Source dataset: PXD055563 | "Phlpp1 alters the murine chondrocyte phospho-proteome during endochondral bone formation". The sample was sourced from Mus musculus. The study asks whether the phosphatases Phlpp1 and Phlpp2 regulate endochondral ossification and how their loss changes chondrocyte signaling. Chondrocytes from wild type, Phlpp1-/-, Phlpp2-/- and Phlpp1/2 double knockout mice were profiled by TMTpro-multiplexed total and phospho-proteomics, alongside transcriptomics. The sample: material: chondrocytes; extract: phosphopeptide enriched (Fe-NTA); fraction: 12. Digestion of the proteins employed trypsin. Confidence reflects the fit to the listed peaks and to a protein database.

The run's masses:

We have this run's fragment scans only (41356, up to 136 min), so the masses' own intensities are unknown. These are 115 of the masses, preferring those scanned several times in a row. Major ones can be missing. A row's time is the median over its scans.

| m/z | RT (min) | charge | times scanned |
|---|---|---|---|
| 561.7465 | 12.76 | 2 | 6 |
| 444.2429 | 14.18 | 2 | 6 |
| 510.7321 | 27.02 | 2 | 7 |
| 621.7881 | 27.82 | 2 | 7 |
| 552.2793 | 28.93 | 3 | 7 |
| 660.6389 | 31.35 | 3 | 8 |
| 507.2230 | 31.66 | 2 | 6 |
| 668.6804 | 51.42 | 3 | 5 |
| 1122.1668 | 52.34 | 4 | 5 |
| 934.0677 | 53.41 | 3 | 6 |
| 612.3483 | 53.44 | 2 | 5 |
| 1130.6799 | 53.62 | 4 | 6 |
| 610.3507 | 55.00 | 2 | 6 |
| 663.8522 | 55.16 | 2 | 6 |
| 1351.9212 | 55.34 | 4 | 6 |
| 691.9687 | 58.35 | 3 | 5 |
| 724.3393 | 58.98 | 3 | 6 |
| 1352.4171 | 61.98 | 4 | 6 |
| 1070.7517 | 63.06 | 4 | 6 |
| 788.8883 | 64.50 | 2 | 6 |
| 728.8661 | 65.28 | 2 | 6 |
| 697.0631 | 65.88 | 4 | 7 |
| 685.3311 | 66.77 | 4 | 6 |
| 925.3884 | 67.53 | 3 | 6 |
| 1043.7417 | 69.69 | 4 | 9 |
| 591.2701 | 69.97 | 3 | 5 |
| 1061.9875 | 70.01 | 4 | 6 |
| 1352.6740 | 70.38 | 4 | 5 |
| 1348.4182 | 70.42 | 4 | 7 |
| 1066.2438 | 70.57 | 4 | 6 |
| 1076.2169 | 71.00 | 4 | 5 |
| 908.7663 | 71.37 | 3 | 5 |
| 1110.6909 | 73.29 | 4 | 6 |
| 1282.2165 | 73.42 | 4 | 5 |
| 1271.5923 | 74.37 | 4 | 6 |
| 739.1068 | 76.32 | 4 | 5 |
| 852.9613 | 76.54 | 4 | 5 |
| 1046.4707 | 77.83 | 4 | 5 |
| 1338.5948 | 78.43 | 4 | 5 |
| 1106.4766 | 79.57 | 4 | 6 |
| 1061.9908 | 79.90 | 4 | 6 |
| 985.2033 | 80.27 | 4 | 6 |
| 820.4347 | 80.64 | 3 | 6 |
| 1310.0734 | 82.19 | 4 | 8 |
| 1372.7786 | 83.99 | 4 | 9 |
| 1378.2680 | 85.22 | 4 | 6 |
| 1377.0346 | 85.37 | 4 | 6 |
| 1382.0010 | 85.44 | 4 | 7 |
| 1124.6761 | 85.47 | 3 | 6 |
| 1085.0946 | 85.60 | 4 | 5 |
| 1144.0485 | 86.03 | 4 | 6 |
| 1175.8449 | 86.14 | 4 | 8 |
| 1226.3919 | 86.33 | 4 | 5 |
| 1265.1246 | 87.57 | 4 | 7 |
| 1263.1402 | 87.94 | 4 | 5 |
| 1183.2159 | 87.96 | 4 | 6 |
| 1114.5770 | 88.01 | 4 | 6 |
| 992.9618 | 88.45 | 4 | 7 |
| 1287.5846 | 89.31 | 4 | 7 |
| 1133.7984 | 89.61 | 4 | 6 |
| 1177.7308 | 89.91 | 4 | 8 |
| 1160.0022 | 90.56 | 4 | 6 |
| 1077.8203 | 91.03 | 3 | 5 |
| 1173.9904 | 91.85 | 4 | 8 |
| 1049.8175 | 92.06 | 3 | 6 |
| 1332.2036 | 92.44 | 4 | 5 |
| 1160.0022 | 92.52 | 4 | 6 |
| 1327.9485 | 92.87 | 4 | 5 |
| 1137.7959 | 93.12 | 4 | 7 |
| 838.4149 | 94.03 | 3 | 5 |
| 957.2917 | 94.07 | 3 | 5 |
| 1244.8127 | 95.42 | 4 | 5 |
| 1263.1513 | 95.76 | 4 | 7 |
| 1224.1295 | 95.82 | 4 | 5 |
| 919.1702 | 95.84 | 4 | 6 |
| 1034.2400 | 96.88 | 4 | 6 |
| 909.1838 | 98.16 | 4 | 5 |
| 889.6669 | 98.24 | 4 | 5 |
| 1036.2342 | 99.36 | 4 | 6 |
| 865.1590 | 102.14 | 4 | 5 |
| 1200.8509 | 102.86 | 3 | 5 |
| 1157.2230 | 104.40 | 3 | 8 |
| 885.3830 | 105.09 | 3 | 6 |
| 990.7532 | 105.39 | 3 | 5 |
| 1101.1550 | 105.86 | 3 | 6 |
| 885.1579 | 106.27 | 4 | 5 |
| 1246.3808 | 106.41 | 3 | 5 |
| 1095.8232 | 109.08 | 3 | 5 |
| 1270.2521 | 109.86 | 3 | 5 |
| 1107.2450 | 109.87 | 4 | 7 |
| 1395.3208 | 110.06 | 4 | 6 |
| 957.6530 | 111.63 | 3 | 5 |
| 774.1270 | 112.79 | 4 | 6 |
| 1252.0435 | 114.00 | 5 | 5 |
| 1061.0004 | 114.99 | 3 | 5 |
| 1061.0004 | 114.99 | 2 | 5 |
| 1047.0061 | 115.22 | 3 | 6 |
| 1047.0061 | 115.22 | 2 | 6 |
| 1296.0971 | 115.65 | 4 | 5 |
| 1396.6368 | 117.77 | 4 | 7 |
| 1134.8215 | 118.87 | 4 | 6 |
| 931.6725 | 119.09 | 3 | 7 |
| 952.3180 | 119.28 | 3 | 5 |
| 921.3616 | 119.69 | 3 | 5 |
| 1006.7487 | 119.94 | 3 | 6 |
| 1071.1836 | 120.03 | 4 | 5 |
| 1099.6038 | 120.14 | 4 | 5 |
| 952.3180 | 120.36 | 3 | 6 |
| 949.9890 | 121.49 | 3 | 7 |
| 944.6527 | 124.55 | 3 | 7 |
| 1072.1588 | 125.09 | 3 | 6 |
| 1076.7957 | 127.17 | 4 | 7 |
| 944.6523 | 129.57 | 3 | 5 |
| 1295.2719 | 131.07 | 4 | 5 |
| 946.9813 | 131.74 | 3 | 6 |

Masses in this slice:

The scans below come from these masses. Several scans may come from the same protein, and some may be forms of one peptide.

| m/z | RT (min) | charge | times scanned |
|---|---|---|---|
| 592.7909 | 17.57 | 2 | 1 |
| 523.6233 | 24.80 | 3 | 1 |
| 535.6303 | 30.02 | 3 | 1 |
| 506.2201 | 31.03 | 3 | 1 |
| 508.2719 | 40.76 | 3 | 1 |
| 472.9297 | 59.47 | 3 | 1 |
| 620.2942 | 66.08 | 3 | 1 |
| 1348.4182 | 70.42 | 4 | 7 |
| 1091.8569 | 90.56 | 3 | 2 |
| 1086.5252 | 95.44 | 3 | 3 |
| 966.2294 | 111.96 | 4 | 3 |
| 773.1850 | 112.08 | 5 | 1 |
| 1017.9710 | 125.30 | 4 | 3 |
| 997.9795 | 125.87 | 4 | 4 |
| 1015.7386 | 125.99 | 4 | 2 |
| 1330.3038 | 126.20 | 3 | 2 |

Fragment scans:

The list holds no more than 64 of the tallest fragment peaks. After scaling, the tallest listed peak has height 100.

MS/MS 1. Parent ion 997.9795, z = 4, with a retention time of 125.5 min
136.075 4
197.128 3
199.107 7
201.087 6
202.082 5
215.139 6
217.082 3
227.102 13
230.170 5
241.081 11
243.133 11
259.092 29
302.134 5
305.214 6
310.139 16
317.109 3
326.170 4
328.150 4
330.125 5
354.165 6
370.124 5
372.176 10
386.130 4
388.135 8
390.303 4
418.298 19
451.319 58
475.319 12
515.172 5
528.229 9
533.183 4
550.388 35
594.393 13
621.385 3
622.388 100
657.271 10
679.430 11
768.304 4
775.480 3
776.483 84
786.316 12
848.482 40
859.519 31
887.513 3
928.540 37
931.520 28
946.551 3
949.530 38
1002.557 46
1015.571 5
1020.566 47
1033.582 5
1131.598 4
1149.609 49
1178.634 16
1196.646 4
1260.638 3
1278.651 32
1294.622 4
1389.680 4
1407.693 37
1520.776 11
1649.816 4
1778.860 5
Best hit: [TMTpro]-IGFPETAEEELEEIASENSDSIYSST[Phospho]PEVK[TMTpro]
Conf.: highly likely, 85%
Also possible: something else, less likely, 15%
From: Serine-threonine kinase receptor-associated protein (Strap, Q9Z1Z2)
Fragment matches: immonium Y 136.075, int. PE-CO 199.107, int. AE 201.087, int. NS 202.082, int. EL-CO 215.139, int. SE 217.082, int. PE 227.102, int. EE-H2O 241.081, int. EL 243.133, int. EE 259.092, int. ETA 302.134, cleaved tag 305.214, int. PET-H2O 310.139, int. NSD 317.109, int. PEV 326.170, int. PET 328.150, int. EEL-H2O 354.165, int. EEE-H2O 370.124, int. EEL 372.176, int. EEE 388.135, a(1) 390.303, b(1) 418.298, y(1) 451.319, b(2) 475.319, int. PETAE 528.229, y(2) 550.388, a(3) 594.393, b(3) 622.388, int. PETAEE 657.271, y(3) 679.430, y(4) 776.483, b(5) 848.482, y(5)-H3PO4 859.519, b(6)-H2O 931.520, y(6)-H3PO4 946.551, b(6) 949.530, b(7)-H2O 1002.557, b(7) 1020.566, y(7)-H3PO4 1033.582, b(8)-H2O 1131.598, b(8) 1149.609, y(8)-H3PO4 1196.646, b(9)-H2O 1260.638, b(9) 1278.651, y(8) 1294.622, b(10)-H2O 1389.680, b(10) 1407.693, b(11) 1520.776, b(12) 1649.816, b(13) 1778.860

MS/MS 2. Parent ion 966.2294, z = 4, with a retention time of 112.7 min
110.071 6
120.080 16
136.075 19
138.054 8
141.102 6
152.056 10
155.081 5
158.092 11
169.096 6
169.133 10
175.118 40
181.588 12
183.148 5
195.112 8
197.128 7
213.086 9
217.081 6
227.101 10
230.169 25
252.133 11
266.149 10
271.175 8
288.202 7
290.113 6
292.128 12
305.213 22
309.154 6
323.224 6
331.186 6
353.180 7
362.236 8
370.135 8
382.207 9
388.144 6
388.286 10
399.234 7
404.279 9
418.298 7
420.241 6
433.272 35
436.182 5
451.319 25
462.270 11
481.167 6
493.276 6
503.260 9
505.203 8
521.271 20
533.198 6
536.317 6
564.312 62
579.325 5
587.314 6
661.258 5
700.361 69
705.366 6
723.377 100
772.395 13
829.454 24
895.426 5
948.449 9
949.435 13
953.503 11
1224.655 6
Best hit: [TMTpro]-GAMPPAPVPPGTPAPPGPATMMPDGTLGLT[Phospho]PPTTER
Conf.: highly likely, 85%
Also possible: something else, less likely, 15%
From: Non-POU domain-containing octamer-binding protein (Nono, Q99K48)
Fragment matches: y(1)-NH3 158.092, y(1) 175.118, int. PPG 252.133, int. PPA 266.149, cleaved tag 305.213, int. PPGT 353.180, b(1) 362.236, b(2) 433.272, int. PPAPV 462.270, int. PPGTPA 521.271, a(3) 536.317, b(3) 564.312, y(6) 700.361, b(6) 829.454, y(9)-H3PO4 953.503, y(12)-H3PO4 1224.655

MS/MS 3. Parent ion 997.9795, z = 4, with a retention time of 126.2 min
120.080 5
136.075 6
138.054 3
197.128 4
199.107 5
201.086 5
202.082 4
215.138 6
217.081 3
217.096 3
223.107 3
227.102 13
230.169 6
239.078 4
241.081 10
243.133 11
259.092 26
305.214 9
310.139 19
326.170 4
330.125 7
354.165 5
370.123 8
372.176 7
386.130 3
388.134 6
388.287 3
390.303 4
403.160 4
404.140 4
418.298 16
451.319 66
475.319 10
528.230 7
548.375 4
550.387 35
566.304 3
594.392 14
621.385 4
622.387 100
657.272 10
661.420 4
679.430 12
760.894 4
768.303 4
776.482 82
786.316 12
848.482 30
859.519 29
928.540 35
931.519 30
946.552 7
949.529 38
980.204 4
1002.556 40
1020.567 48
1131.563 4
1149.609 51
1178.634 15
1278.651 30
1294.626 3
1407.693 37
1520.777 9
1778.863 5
Same precursor as scan 1. Recurring here: that scan's b(10), b(11), b(13), y(1), y(2), y(3), y(4) and y(8).
Best hit: [TMTpro]-IGFPETAEEELEEIASENSDSIYSST[Phospho]PEVK[TMTpro]
Conf.: highly likely, 95%
From: Serine-threonine kinase receptor-associated protein (Strap, Q9Z1Z2)
Fragment matches: immonium F 120.080, immonium Y 136.075, int. PE-CO 199.107, int. AE 201.086, int. NS 202.082, int. EL-CO 215.138, int. SE 217.081, int. PE 227.102, int. EE-H2O 241.081, int. EL 243.133, int. EE 259.092, cleaved tag 305.214, int. PEV 326.170, int. EEL-H2O 354.165, int. EEE-H2O 370.123, int. EEL 372.176, int. EEE 388.134, a(1) 390.303, int. NSDS 404.140, b(1) 418.298, y(1) 451.319, b(2) 475.319, int. PETAE 528.230, y(2) 550.387, a(3) 594.392, b(3) 622.387, int. PETAEE 657.272, y(3)-H2O 661.420, y(3) 679.430, y(4) 776.482, b(5) 848.482, y(5)-H3PO4 859.519, b(6)-H2O 931.519, y(6)-H3PO4 946.552, b(6) 949.529, b(7)-H2O 1002.556, b(7) 1020.567, y(7) 1131.563, b(8) 1149.609, b(9) 1278.651, y(8) 1294.626, b(10) 1407.693, b(11) 1520.777, b(13) 1778.863

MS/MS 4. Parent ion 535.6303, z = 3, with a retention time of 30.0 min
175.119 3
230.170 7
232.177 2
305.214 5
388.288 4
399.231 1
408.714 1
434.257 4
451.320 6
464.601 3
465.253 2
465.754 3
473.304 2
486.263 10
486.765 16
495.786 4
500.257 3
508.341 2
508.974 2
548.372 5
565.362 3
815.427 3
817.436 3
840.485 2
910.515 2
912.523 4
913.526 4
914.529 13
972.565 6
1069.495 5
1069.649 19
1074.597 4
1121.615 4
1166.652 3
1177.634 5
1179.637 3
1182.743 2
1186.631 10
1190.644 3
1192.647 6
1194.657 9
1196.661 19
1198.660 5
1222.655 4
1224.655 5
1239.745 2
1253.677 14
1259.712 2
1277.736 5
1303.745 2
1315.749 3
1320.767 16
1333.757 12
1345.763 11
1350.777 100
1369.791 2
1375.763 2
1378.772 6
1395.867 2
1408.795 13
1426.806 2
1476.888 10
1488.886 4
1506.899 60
Best hit: [Acetyl]-S[Phospho]GRGK[TMTpro]QGGK[TMTpro]
Conf.: highly likely, 90%
From: Histone H2A type 1-B (H2ac4, C0HKE1) (or a close relative)
Fragment matches: cleaved tag 305.214, y(1) 451.320, y(2) 508.341, y(3) 565.362, y(6) 1182.743, y(8) 1395.867

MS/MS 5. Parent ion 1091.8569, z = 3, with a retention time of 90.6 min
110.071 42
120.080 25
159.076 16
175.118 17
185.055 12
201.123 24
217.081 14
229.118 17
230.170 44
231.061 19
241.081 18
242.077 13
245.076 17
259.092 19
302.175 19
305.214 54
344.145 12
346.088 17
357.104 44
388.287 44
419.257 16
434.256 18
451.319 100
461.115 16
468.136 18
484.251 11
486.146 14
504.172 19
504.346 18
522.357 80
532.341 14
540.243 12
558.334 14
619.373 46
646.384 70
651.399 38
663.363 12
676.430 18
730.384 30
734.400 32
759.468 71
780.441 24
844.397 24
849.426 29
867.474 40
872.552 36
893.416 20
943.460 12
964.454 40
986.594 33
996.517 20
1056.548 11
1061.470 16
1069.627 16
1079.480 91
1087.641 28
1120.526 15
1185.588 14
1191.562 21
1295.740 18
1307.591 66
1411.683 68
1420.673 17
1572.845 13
Best hit: [TMTpro]-NLNIINTHAYNQPEELVYS[Phospho]QPEM[Oxidation]R
Conf.: more likely than not, 75%
Also possible: [TMTpro]-NLNIINTHAYNQPEELVY[Phospho]SQPEM[Oxidation]R, less likely, 10%
From: Tyrosine-protein phosphatase non-receptor type 14 (Ptpn14, Q62130)
Fragment matches, taking the likeliest candidate: immonium H 110.071, y(1) 175.118, cleaved tag 305.214, b(1) 419.257, y(4)-CH4SO 484.251, a(2) 504.346, b(2) 532.341, b(3) 646.384, b(4) 759.468, b(5) 872.552, b(6) 986.594, b(7)-H2O 1069.627, b(7) 1087.641, b(9) 1295.740, b(11) 1572.845

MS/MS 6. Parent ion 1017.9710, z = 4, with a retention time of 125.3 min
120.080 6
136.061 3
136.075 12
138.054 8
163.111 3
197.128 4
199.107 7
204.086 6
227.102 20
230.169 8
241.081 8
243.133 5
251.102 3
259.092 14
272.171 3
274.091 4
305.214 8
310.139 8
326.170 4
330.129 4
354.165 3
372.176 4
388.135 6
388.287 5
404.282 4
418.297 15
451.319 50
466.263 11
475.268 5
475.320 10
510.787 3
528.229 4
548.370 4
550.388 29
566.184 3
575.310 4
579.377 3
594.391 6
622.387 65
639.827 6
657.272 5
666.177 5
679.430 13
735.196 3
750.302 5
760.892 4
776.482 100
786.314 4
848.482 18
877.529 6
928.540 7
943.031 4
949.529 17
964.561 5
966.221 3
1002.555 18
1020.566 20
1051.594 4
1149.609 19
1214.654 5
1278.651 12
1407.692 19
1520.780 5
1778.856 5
Best hit: [TMTpro]-IGFPETAEEELEEIAS[Phospho]ENS[Phospho]DSIYSSTPEVK[TMTpro]
Conf.: less likely, 35%
Also possible: [TMTpro]-IGFPETAEEELEEIASENS[Phospho]DS[Phospho]IYSSTPEVK[TMTpro], less likely, 35%; [TMTpro]-IGFPETAEEELEEIAS[Phospho]ENSDS[Phospho]IYSSTPEVK[TMTpro], less likely, 30%
From: Serine-threonine kinase receptor-associated protein (Strap, Q9Z1Z2)
Fragment matches, taking the likeliest candidate: immonium F 120.080, immonium Y 136.075, int. TP 199.107, int. PE 227.102, int. EE-H2O 241.081, int. EL 243.133, int. YS 251.102, int. EE 259.092, cleaved tag 305.214, int. PEV 326.170, int. AEE 330.129, int. EEL-H2O 354.165, int. EEL 372.176, int. EEE 388.135, b(1) 418.297, y(1) 451.319, b(2) 475.320, int. PETAE 528.229, y(2) 550.388, a(3) 594.391, b(3) 622.387, int. PETAEE 657.272, y(3) 679.430, y(4) 776.482, b(5) 848.482, y(5) 877.529, b(6) 949.529, y(6) 964.561, b(7)-H2O 1002.555, b(7) 1020.566, y(7) 1051.594, b(8) 1149.609, y(8) 1214.654, b(9) 1278.651, b(10) 1407.692, b(11) 1520.780, b(13) 1778.856

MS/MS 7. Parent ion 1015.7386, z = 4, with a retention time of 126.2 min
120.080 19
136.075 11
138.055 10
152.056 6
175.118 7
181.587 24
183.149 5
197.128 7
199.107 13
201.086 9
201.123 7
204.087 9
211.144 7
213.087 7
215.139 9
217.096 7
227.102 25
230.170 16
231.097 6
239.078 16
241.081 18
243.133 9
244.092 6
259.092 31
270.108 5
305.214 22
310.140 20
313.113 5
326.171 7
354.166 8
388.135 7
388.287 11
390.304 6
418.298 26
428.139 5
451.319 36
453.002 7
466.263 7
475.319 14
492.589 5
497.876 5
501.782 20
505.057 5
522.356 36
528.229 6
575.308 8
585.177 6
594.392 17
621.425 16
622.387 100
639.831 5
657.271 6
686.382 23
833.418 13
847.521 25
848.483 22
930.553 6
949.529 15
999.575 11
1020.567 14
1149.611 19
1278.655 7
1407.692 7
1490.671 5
Compared with scan 1, the neutral mass is about 71.04 Da heavier. The peaks in common include scan 1's b(2), b(3), b(5), b(6), b(7), b(8), b(9) and b(10). Moved by the same mass: that scan's y(1) to 522.356 (y(2) here), y(2) to 621.425 (y(3) here), y(4) to 847.521 (y(5) here).
Best hit: [TMTpro]-IGFPETAEEELEEIASENSDSIYSST[Phospho]PEVK[TMTpro]A
Conf.: more likely than not, 70%
Also possible: [TMTpro]-IGFPETAEEELEEIASENSDSIY[Phospho]SSTPEVK[TMTpro]A, less likely, 5%; something else, less likely, 25%
From: Serine-threonine kinase receptor-associated protein (Strap, Q9Z1Z2), if the peptide is right
Fragment matches, taking the likeliest candidate: immonium F 120.080, immonium Y 136.075, int. PE-CO 199.107, int. AE 201.086, int. SI 201.123, int. ET-H2O 213.087, int. EL-CO 215.139, int. PE 227.102, int. ET 231.097, int. EE-H2O 241.081, int. EL 243.133, int. EN 244.092, int. EE 259.092, cleaved tag 305.214, int. PEV 326.171, int. EEE 388.135, a(1) 390.304, b(1) 418.298, b(2) 475.319, y(2) 522.356, int. PETAE 528.229, a(3) 594.392, y(3) 621.425, b(3) 622.387, int. PETAEE 657.271, y(5) 847.521, b(5) 848.483, y(6)-H3PO4 930.553, b(6) 949.529, b(7) 1020.567, b(8) 1149.611, b(9) 1278.655, b(10) 1407.692

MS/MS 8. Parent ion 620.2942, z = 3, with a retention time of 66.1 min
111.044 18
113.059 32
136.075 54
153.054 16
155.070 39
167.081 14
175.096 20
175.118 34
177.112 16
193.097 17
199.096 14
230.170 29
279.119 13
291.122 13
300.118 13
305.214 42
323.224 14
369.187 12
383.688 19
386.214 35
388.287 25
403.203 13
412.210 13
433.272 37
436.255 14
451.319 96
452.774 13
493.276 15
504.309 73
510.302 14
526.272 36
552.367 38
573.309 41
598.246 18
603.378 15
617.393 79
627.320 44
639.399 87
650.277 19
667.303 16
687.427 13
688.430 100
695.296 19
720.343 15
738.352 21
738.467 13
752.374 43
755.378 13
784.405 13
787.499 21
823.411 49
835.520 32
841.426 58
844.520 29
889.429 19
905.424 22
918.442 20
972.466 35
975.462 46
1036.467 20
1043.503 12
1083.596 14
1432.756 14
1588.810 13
Best hit: [TMTpro]-MGQMAMGGAM[Oxidation]GINNR
Conf.: highly likely, 85%
Also possible: something else, less likely, 15%
From: Non-POU domain-containing octamer-binding protein (Nono, Q99K48)
Fragment matches: y(1) 175.118, cleaved tag 305.214, y(3) 403.203, b(1) 436.255, b(2) 493.276, y(5) 573.309, y(6) 720.343, b(4) 752.374, y(8)-CH4SO 784.405, b(5) 823.411, y(9)-CH4SO 841.426, y(9) 905.424, y(10)-CH4SO 972.466, y(10) 1036.467, y(11)-CH4SO 1043.503

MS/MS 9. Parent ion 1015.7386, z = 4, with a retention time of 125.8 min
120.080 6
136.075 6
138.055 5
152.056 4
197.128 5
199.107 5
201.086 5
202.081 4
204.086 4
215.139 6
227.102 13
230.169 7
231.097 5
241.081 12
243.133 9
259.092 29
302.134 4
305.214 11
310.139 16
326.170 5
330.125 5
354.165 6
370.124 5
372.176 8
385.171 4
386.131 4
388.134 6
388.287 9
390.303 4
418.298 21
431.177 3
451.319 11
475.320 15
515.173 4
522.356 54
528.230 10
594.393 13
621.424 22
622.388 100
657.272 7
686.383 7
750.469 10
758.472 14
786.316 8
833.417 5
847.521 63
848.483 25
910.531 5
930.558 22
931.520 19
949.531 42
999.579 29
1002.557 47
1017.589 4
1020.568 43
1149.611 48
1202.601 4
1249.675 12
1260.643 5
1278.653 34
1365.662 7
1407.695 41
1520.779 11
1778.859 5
Compared with scan 1, this peptide measures about 71.04 Da heavier. Shared peaks include that scan's b(5), b(6), b(7), b(8), b(9), b(10), b(11) and b(13). Moved by the same mass: scan 1's y(1) to 522.356 (y(2) here), y(2) to 621.424 (y(3) here), y(3) to 750.469 (y(4) here), y(4) to 847.521 (y(5) here), y(8) to 1365.662 (y(9) here).
Best hit: [TMTpro]-IGFPETAEEELEEIASENSDSIYSST[Phospho]PEVK[TMTpro]A
Conf.: highly likely, 95%
From: Serine-threonine kinase receptor-associated protein (Strap, Q9Z1Z2)
Fragment matches: immonium F 120.080, immonium Y 136.075, int. PE-CO 199.107, int. AE 201.086, int. NS 202.081, int. EL-CO 215.139, int. PE 227.102, int. ET 231.097, int. EE-H2O 241.081, int. EL 243.133, int. EE 259.092, int. ETA 302.134, cleaved tag 305.214, int. PEV 326.170, int. EEL-H2O 354.165, int. EEE-H2O 370.124, int. EEL 372.176, int. EEE 388.134, a(1) 390.303, b(1) 418.298, int. ETAE 431.177, b(2) 475.320, y(2) 522.356, int. PETAE 528.230, a(3) 594.393, y(3) 621.424, b(3) 622.388, int. PETAEE 657.272, y(4) 750.469, int. PEVK[TMTpro] 758.472, y(5) 847.521, b(5) 848.483, y(6)-H3PO4 930.558, b(6)-H2O 931.520, b(6) 949.531, b(7)-H2O 1002.557, y(7)-H3PO4 1017.589, b(7) 1020.568, b(8) 1149.611, y(8) 1202.601, b(9)-H2O 1260.643, b(9) 1278.653, y(9) 1365.662, b(10) 1407.695, b(11) 1520.779, b(13) 1778.859

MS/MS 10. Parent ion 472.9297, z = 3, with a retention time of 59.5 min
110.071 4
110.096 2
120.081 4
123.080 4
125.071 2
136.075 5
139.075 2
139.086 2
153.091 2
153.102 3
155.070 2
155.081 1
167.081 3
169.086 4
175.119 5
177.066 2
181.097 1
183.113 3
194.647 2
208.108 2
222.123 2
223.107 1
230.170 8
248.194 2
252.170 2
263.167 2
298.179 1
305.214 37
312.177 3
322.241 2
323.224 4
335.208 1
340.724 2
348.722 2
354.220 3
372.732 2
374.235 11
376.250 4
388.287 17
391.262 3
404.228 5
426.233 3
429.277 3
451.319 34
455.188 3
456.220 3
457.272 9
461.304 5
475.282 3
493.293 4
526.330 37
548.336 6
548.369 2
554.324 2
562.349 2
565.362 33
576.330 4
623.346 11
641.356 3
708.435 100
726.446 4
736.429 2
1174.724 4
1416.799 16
Best hit: no peptide assigned

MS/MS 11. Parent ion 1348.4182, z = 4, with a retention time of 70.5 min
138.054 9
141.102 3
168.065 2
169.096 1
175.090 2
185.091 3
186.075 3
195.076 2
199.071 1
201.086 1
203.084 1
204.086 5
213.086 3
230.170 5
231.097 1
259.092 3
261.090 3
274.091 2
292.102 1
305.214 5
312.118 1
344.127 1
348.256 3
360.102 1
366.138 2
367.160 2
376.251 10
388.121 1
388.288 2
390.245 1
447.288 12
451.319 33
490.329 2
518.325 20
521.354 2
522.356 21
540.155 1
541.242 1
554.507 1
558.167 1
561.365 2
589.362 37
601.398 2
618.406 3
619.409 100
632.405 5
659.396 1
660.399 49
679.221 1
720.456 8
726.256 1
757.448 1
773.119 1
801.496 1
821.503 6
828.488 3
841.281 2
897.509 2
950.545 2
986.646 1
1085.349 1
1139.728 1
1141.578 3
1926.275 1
Best hit: no confident match

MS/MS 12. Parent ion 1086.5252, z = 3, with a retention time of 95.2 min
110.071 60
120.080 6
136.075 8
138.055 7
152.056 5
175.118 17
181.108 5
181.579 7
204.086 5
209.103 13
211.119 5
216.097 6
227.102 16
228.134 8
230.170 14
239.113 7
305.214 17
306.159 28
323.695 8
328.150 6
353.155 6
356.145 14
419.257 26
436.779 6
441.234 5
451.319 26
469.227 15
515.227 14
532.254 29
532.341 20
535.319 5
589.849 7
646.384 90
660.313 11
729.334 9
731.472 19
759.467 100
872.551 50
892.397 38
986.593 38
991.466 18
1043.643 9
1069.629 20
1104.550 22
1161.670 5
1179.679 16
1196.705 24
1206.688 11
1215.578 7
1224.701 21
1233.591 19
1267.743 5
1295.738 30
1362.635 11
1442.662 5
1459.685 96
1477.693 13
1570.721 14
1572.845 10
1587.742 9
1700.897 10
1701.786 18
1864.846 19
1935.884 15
Best hit: [TMTpro]-NLNIINTHAYNQPEELVYS[Phospho]QPEMR
Conf.: almost certain, 99%
From: Tyrosine-protein phosphatase non-receptor type 14 (Ptpn14, Q62130)
Fragment matches: immonium H 110.071, immonium Y 136.075, y(1) 175.118, int. HA-CO 181.108, int. HA 209.103, int. TH-CO 211.119, int. NT 216.097, int. PE 227.102, int. LN 228.134, int. TH 239.113, cleaved tag 305.214, y(2) 306.159, int. NTH 353.155, int. PEE 356.145, b(1) 419.257, int. PEEL 469.227, y(4)-NH3 515.227, y(4) 532.254, b(2) 532.341, b(3) 646.384, y(5) 660.313, y(6)-H3PO4 729.334, a(4) 731.472, b(4) 759.467, b(5) 872.551, y(7)-H3PO4 892.397, b(6) 986.593, y(8)-H3PO4 991.466, b(7)-H2O 1069.629, y(9)-H3PO4 1104.550, a(8) 1196.705, b(8)-H2O 1206.688, b(8) 1224.701, y(10)-H3PO4 1233.591, a(9) 1267.743, b(9) 1295.738, y(11)-H3PO4 1362.635, y(12)-H3PO4 1459.685, b(11) 1572.845, y(13)-H3PO4 1587.742, b(12) 1700.897, y(14)-H3PO4 1701.786, y(15)-H3PO4 1864.846, y(16)-H3PO4 1935.884

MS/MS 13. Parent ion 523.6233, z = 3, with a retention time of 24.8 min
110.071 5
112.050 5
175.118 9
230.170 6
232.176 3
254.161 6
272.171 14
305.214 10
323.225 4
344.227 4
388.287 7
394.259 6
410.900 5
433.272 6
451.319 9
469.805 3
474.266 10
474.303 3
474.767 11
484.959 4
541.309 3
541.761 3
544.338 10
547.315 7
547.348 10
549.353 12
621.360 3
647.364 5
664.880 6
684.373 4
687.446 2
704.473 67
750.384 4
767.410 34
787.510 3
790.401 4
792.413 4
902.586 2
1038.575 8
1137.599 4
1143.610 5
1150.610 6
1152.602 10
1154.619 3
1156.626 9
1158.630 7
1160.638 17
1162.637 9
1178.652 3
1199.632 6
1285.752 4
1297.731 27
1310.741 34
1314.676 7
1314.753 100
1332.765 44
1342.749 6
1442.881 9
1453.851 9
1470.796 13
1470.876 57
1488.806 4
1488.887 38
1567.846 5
Best hit: [TMTpro]-QNHT[Phospho]PRK[TMTpro]
Conf.: almost certain, 98%
From: Non-POU domain-containing octamer-binding protein (Nono, Q99K48)
Fragment matches: immonium H 110.071, cleaved tag 305.214, y(3)-NH3 2+ 344.227, y(4)-H3PO4 2+ 394.259, b(1) 433.272, y(1) 451.319, b(2) 547.315, b(3) 684.373, y(3)-NH3 687.446, y(3) 704.473, b(4)-H3PO4 767.410, y(4)-H3PO4 787.510

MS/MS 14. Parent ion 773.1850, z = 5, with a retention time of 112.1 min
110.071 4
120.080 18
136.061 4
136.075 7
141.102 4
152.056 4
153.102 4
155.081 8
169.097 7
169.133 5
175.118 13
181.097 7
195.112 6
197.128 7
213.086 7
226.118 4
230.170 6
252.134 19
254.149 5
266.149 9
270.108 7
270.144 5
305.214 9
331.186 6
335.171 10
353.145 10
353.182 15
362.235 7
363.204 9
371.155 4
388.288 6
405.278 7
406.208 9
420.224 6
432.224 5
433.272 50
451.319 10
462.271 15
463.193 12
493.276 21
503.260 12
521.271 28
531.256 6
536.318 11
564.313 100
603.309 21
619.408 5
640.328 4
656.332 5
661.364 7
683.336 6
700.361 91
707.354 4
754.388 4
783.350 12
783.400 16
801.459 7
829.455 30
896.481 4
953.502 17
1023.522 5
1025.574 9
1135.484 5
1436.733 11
Same neutral mass as scan 2, in a different charge state. The peaks in common include scan 2's b(1), b(2), b(3), b(6), y(1) and y(6).
Best hit: [TMTpro]-GAMPPAPVPPGTPAPPGPATMMPDGTLGLT[Phospho]PPTTER
Conf.: highly likely, 90%
From: Non-POU domain-containing octamer-binding protein (Nono, Q99K48)
Fragment matches: int. PA-CO 141.102, int. PG 155.081, int. PA 169.097, int. PV-CO 169.133, y(1) 175.118, int. PP 195.112, int. PV 197.128, int. PD 213.086, int. GPA 226.118, int. PPG 252.134, int. PPA 266.149, int. PDG 270.108, int. TPA 270.144, cleaved tag 305.214, int. PPGT 353.182, b(1) 362.235, int. PPAP 363.204, int. PDGT 371.155, a(2) 405.278, int. PAPPG 420.224, b(2) 433.272, int. PPAPV 462.271, int. PPGTPA 521.271, a(3) 536.318, b(3) 564.313, y(5) 603.309, b(4) 661.364, y(6)-NH3 683.336, y(6) 700.361, y(7)-H3PO4 783.400, a(6) 801.459, b(6) 829.455, y(8)-H3PO4 896.481, y(9)-H3PO4 953.502, b(8) 1025.574, y(14)-H3PO4 1436.733

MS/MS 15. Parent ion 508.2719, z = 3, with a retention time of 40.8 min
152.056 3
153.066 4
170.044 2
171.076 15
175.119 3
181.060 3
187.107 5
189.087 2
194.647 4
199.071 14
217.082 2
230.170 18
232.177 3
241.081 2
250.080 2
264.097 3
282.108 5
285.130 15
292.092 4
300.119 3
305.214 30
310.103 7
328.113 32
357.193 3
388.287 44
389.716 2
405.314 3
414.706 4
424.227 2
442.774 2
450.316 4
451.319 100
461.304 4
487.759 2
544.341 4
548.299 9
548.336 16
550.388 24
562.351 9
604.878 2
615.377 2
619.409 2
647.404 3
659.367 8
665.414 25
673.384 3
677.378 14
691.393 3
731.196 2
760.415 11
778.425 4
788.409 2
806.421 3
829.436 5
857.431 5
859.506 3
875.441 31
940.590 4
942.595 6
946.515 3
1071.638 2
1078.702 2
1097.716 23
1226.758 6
Best hit: [TMTpro]-VEGSES[Phospho]VK[TMTpro]
Conf.: more likely than not, 70%
Also possible: [TMTpro]-GSEVES[Phospho]VK[TMTpro], less likely, 5%; something else, less likely, 25%
From: SUN domain-containing ossification factor (Suco, Q8C341), if the peptide is right
Fragment matches, taking the likeliest candidate: cleaved tag 305.214, y(4)-H2O 2+ 414.706, y(1) 451.319, y(2) 550.388, a(3) 562.351, y(3)-H3PO4 619.409, b(4)-H2O 659.367, b(4) 677.378, a(5) 778.425, b(5)-H2O 788.409, b(5) 806.421, b(6)-H3PO4 875.441

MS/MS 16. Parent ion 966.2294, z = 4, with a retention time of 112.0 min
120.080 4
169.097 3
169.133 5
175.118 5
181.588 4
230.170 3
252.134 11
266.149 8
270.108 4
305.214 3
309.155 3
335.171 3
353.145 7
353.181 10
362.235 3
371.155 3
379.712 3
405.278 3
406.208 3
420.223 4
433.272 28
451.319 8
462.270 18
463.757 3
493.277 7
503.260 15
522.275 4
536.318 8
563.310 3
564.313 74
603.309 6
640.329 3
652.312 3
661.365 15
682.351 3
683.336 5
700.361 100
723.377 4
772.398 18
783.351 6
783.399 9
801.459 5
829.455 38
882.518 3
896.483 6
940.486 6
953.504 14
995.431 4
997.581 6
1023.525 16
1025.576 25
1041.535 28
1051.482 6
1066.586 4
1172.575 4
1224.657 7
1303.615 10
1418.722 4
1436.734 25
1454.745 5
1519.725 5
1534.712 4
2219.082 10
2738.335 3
Same precursor as scan 2. The peaks in common include scan 2's b(1), b(2), b(3), b(6), y(1) and y(6).
Best hit: [TMTpro]-GAMPPAPVPPGTPAPPGPATMMPDGTLGLT[Phospho]PPTTER
Conf.: highly likely, 90%
From: Non-POU domain-containing octamer-binding protein (Nono, Q99K48)
Fragment matches: int. PA 169.097, y(1) 175.118, int. PPG 252.134, int. PPA 266.149, int. PDG 270.108, cleaved tag 305.214, int. PPGT 353.181, b(1) 362.235, int. PDGT 371.155, a(2) 405.278, int. PAPPG 420.223, b(2) 433.272, int. PPAPV 462.270, a(3) 536.318, b(3) 564.313, y(5) 603.309, b(4) 661.365, y(6)-H2O 682.351, y(6)-NH3 683.336, y(6) 700.361, y(7)-H3PO4 783.399, a(6) 801.459, b(6) 829.455, y(8)-H3PO4 896.483, y(9)-H3PO4 953.504, a(8) 997.581, b(8) 1025.576, y(9) 1051.482, y(10)-H3PO4 1066.586, y(12)-H3PO4 1224.657, y(14)-H3PO4 1436.734, y(14) 1534.712, y(22)-H3PO4 2219.082

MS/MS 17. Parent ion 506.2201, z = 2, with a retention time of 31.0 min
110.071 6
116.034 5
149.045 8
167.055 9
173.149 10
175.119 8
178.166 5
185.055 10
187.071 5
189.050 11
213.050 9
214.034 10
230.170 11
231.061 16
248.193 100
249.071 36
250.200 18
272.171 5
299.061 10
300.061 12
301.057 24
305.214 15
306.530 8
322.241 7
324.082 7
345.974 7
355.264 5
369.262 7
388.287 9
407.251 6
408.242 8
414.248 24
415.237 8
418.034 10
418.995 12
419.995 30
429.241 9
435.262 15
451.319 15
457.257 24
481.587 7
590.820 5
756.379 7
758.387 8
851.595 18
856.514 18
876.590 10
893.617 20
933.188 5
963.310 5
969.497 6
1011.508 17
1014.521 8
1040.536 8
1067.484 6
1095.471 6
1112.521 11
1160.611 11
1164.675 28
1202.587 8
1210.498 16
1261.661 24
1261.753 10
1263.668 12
Best hit: [Acetyl]-SGS[Phospho]MAALPR
Conf.: more likely than not, 80%
Also possible: [Acetyl]-S[Phospho]GSMAALPR, less likely, 10%
From: Solute carrier family 22 member 18 (Slc22a18, A0A0R4J0P7)
Fragment matches, taking the likeliest candidate: y(1) 175.119, b(2) 187.071, y(2) 272.171

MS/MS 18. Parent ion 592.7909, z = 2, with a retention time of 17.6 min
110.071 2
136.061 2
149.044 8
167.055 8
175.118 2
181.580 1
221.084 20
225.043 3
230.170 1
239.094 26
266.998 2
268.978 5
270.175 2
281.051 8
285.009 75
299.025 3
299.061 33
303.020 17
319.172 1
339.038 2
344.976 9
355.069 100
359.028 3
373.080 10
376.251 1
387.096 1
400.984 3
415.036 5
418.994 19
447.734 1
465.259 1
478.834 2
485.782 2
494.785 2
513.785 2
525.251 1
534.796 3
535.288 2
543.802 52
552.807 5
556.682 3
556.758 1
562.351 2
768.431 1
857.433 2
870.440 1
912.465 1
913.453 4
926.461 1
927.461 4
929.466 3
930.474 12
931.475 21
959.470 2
Best hit: [TMTpro]-ASVHS[Phospho]SGR
Conf.: highly likely, 85%
Also possible: something else, less likely, 15%
From: FACT complex subunit SPT16 (Supt16h, Q920B9)
Fragment matches: immonium H 110.071, y(1) 175.118, y(3) 319.172, b(1) 376.251, y(5)-H3PO4 525.251, parent-H3PO4 2+ 543.802, b(3) 562.351, b(5)-H3PO4 768.431

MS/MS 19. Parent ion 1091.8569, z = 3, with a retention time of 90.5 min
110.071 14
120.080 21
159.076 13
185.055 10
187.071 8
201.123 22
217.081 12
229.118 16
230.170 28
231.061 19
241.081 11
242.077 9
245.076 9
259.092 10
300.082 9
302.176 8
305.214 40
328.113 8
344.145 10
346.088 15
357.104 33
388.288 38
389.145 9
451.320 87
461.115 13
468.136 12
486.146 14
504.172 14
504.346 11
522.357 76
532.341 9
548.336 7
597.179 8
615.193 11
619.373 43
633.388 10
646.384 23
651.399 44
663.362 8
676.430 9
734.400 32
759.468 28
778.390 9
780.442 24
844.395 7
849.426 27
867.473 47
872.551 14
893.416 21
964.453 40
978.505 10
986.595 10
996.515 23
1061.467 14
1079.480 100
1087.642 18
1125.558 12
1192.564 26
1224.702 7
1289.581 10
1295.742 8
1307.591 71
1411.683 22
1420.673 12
Best hit: [TMTpro]-NLNIINTHAY[Phospho]NQPEELVYSQPEM[Oxidation]R
Conf.: less likely, 30%
Also possible: [TMTpro]-NLNIINTHAYNQPEELVY[Phospho]SQPEM[Oxidation]R, less likely, 30%; [TMTpro]-NLNIINTHAYNQPEELVYS[Phospho]QPEM[Oxidation]R, less likely, 25%
From: Tyrosine-protein phosphatase non-receptor type 14 (Ptpn14, Q62130)
Fragment matches, taking the likeliest candidate: immonium H 110.071, cleaved tag 305.214, a(2) 504.346, b(2) 532.341, b(3) 646.384, b(4) 759.468, b(5) 872.551, b(6) 986.595, b(7) 1087.642, b(8) 1224.702, b(9) 1295.742

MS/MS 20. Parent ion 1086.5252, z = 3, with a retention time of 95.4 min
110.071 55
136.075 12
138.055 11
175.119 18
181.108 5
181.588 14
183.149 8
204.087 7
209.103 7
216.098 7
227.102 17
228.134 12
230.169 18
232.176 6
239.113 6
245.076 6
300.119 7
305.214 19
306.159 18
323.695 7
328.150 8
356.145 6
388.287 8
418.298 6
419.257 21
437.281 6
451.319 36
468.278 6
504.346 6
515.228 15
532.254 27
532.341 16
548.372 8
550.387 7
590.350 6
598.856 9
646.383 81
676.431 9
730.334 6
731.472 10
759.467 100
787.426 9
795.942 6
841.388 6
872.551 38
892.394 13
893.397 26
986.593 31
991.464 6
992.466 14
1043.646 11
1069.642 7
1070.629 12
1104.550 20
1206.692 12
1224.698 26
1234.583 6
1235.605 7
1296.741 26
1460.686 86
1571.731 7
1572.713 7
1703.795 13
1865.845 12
Same precursor as scan 12 and at about the same time. Recurring here: scan 12's b(3), b(4), b(5), b(6), b(8), y(1), y(2) and y(4).
Best hit: [TMTpro]-NLNIINTHAYNQPEELVYS[Phospho]QPEMR
Conf.: almost certain, 99%
From: Tyrosine-protein phosphatase non-receptor type 14 (Ptpn14, Q62130)
Fragment matches: immonium H 110.071, immonium Y 136.075, y(1) 175.119, int. HA-CO 181.108, int. HA 209.103, int. NT 216.098, int. PE 227.102, int. LN 228.134, int. TH 239.113, cleaved tag 305.214, y(2) 306.159, int. PEE 356.145, b(1) 419.257, a(2) 504.346, y(4)-NH3 515.228, y(4) 532.254, b(2) 532.341, b(3) 646.383, a(4) 731.472, b(4) 759.467, b(5) 872.551, y(7)-H3PO4 892.394, b(6) 986.593, y(8)-H3PO4 991.464, y(9)-H3PO4 1104.550, b(8)-H2O 1206.692, b(8) 1224.698

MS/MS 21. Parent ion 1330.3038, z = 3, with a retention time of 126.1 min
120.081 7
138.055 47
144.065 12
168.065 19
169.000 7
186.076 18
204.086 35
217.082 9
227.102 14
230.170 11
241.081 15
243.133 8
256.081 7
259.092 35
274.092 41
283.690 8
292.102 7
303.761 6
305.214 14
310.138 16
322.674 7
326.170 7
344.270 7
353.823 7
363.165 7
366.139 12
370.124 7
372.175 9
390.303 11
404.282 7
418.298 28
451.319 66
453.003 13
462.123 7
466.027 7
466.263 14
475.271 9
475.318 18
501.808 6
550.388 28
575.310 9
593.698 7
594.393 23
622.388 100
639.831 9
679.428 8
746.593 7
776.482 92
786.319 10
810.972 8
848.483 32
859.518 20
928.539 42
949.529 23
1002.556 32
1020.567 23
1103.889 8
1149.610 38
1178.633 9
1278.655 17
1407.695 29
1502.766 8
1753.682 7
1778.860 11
Best hit: [TMTpro]-IGFPETAEEELEEIASENSDS[Phospho]IYSSTPEVK[TMTpro]
Conf.: less likely, 25%
Also possible: [TMTpro]-IGFPETAEEELEEIASENS[Phospho]DSIYSSTPEVK[TMTpro], less likely, 20%; [TMTpro]-IGFPETAEEELEEIASENSDSIYSST[Phospho]PEVK[TMTpro], less likely, 20%; [TMTpro]-IGFPETAEEELEEIAS[Phospho]ENSDSIYSSTPEVK[TMTpro], less likely, 20%; something else, less likely, 15%
From: Serine-threonine kinase receptor-associated protein (Strap, Q9Z1Z2)
Fragment matches, taking the likeliest candidate: immonium F 120.081, int. SE 217.082, int. PE 227.102, int. EE-H2O 241.081, int. EL 243.133, int. EE 259.092, cleaved tag 305.214, int. PEV 326.170, int. EEL 372.175, a(1) 390.303, b(1) 418.298, y(1) 451.319, b(2) 475.318, y(2) 550.388, a(3) 594.393, b(3) 622.388, y(3) 679.428, y(4) 776.482, b(5) 848.483, y(5)-H2O 859.518, b(6) 949.529, b(7)-H2O 1002.556, b(7) 1020.567, b(8) 1149.610, b(9) 1278.655, b(10) 1407.695, b(11)-H2O 1502.766, b(13) 1778.860

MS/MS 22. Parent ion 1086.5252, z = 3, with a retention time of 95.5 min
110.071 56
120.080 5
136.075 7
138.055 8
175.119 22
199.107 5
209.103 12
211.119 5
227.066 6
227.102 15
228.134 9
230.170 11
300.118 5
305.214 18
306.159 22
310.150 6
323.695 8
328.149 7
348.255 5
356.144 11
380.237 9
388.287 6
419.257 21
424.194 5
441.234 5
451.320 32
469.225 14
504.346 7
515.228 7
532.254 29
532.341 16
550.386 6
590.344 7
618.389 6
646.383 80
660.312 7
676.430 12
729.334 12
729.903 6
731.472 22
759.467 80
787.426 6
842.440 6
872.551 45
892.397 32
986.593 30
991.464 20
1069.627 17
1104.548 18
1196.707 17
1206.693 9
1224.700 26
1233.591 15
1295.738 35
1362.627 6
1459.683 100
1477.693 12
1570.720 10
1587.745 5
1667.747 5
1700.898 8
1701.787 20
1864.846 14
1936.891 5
The same precursor as scan 12 and at about the same time. Recurring here: scan 12's b(6), b(8), b(9), b(12), y(1), y(2), y(4) and y(5).
Best hit: [TMTpro]-NLNIINTHAYNQPEELVYS[Phospho]QPEMR
Conf.: almost certain, 99%
From: Tyrosine-protein phosphatase non-receptor type 14 (Ptpn14, Q62130)
Fragment matches: immonium H 110.071, immonium Y 136.075, y(1) 175.119, int. PE-CO 199.107, int. HA 209.103, int. PE 227.102, int. LN 228.134, cleaved tag 305.214, y(2) 306.159, int. THA 310.150, int. PEE 356.144, b(1) 419.257, int. NTHA 424.194, int. PEEL 469.225, a(2) 504.346, y(4)-NH3 515.228, y(4) 532.254, b(2) 532.341, a(3) 618.389, b(3) 646.383, y(5) 660.312, y(6)-H3PO4 729.334, b(10) 2+ 729.903, a(4) 731.472, b(4) 759.467, b(12)-NH3 2+ 842.440, b(5) 872.551, y(7)-H3PO4 892.397, b(6) 986.593, y(8)-H3PO4 991.464, b(7)-H2O 1069.627, y(9)-H3PO4 1104.548, a(8) 1196.707, b(8)-H2O 1206.693, b(8) 1224.700, y(10)-H3PO4 1233.591, b(9) 1295.738, y(11)-H3PO4 1362.627, y(12)-H3PO4 1459.683, y(13)-H3PO4 1587.745, b(12) 1700.898, y(14)-H3PO4 1701.787, y(15)-H3PO4 1864.846

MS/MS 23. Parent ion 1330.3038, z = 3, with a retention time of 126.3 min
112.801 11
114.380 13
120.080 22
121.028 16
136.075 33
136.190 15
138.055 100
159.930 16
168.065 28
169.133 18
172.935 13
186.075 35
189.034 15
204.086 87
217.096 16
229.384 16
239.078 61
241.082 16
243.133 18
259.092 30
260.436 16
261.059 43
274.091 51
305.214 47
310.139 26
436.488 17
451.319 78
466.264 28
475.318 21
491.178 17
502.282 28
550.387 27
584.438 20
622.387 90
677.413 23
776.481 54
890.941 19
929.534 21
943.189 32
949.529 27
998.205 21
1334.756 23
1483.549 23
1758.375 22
Best hit: [TMTpro]-IGFPETAEEELEEIASENSDSIYSST[Phospho]PEVK[TMTpro]
Conf.: less likely, 25%
Also possible: [TMTpro]-IGFPETAEEELEEIASENSDSIYS[Phospho]STPEVK[TMTpro], less likely, 10%; [TMTpro]-IGFPETAEEELEEIASENSDSIYSS[Phospho]TPEVK[TMTpro], less likely, 10%; [TMTpro]-IGFPETAEEELEEIASENSDSIY[Phospho]SSTPEVK[TMTpro], less likely, 5%; something else, about even, 50%
From: Serine-threonine kinase receptor-associated protein (Strap, Q9Z1Z2), if the peptide is right
Fragment matches, taking the likeliest candidate: immonium F 120.080, immonium Y 136.075, cleaved tag 305.214, y(1) 451.319, b(2) 475.318, y(2) 550.387, b(3) 622.387, y(4) 776.481, b(6) 949.529

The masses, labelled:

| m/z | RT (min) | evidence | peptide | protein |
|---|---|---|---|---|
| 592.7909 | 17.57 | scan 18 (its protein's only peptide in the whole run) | [TMTpro]-ASVHS[Phospho]SGR | Supt16h (rests on one peptide) |
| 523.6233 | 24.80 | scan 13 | [TMTpro]-QNHT[Phospho]PRK[TMTpro] | Nono |
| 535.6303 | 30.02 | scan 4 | [Acetyl]-S[Phospho]GRGK[TMTpro]QGGK[TMTpro] | H2ac4 (or a close relative) |
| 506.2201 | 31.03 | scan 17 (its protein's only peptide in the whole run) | [Acetyl]-SGS[Phospho]MAALPR (site uncertain) | Slc22a18 (rests on one peptide) |
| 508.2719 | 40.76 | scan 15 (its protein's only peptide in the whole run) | [TMTpro]-VEGSES[Phospho]VK[TMTpro] (uncertain) | Suco, if the peptide is right (rests on one peptide) |
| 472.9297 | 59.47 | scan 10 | unassigned | - |
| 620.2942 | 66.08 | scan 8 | [TMTpro]-MGQMAMGGAM[Oxidation]GINNR | Nono |
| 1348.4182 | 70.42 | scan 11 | unassigned | - |
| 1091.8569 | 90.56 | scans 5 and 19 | [TMTpro]-NLNIINTHAYNQPEELVYS[Phospho]QPEM[Oxidation]R (site uncertain) | Ptpn14 |
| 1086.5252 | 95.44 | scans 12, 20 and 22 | [TMTpro]-NLNIINTHAYNQPEELVYS[Phospho]QPEMR | Ptpn14 |
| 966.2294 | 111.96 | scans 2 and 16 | [TMTpro]-GAMPPAPVPPGTPAPPGPATMMPDGTLGLT[Phospho]PPTTER | Nono |
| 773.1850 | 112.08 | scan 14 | [TMTpro]-GAMPPAPVPPGTPAPPGPATMMPDGTLGLT[Phospho]PPTTER | Nono |
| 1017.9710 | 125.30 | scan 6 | [TMTpro]-IGFPETAEEELEEIAS[Phospho]ENS[Phospho]DSIYSSTPEVK[TMTpro] (site uncertain) | Strap |
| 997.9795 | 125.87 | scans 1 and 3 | [TMTpro]-IGFPETAEEELEEIASENSDSIYSST[Phospho]PEVK[TMTpro] | Strap |
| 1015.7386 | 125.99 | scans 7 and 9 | [TMTpro]-IGFPETAEEELEEIASENSDSIYSST[Phospho]PEVK[TMTpro]A | Strap |
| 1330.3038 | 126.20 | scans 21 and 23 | [TMTpro]-IGFPETAEEELEEIASENSDSIYSST[Phospho]PEVK[TMTpro] (only a guess) | Strap, if the peptide is right |

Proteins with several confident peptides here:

- Scans 1, 3, 6, 9 and 21: 2 peptides of Serine-threonine kinase receptor-associated protein (Strap, Q9Z1Z2). These scans cover residues 320-350 of its 350 residues. Scans 7 and 23 may belong here too.
- Scans 2, 8, 13, 14 and 16: 3 peptides of Non-POU domain-containing octamer-binding protein (Nono, Q99K48). These scans cover residues 12-18 and 386-436 of its 473 residues.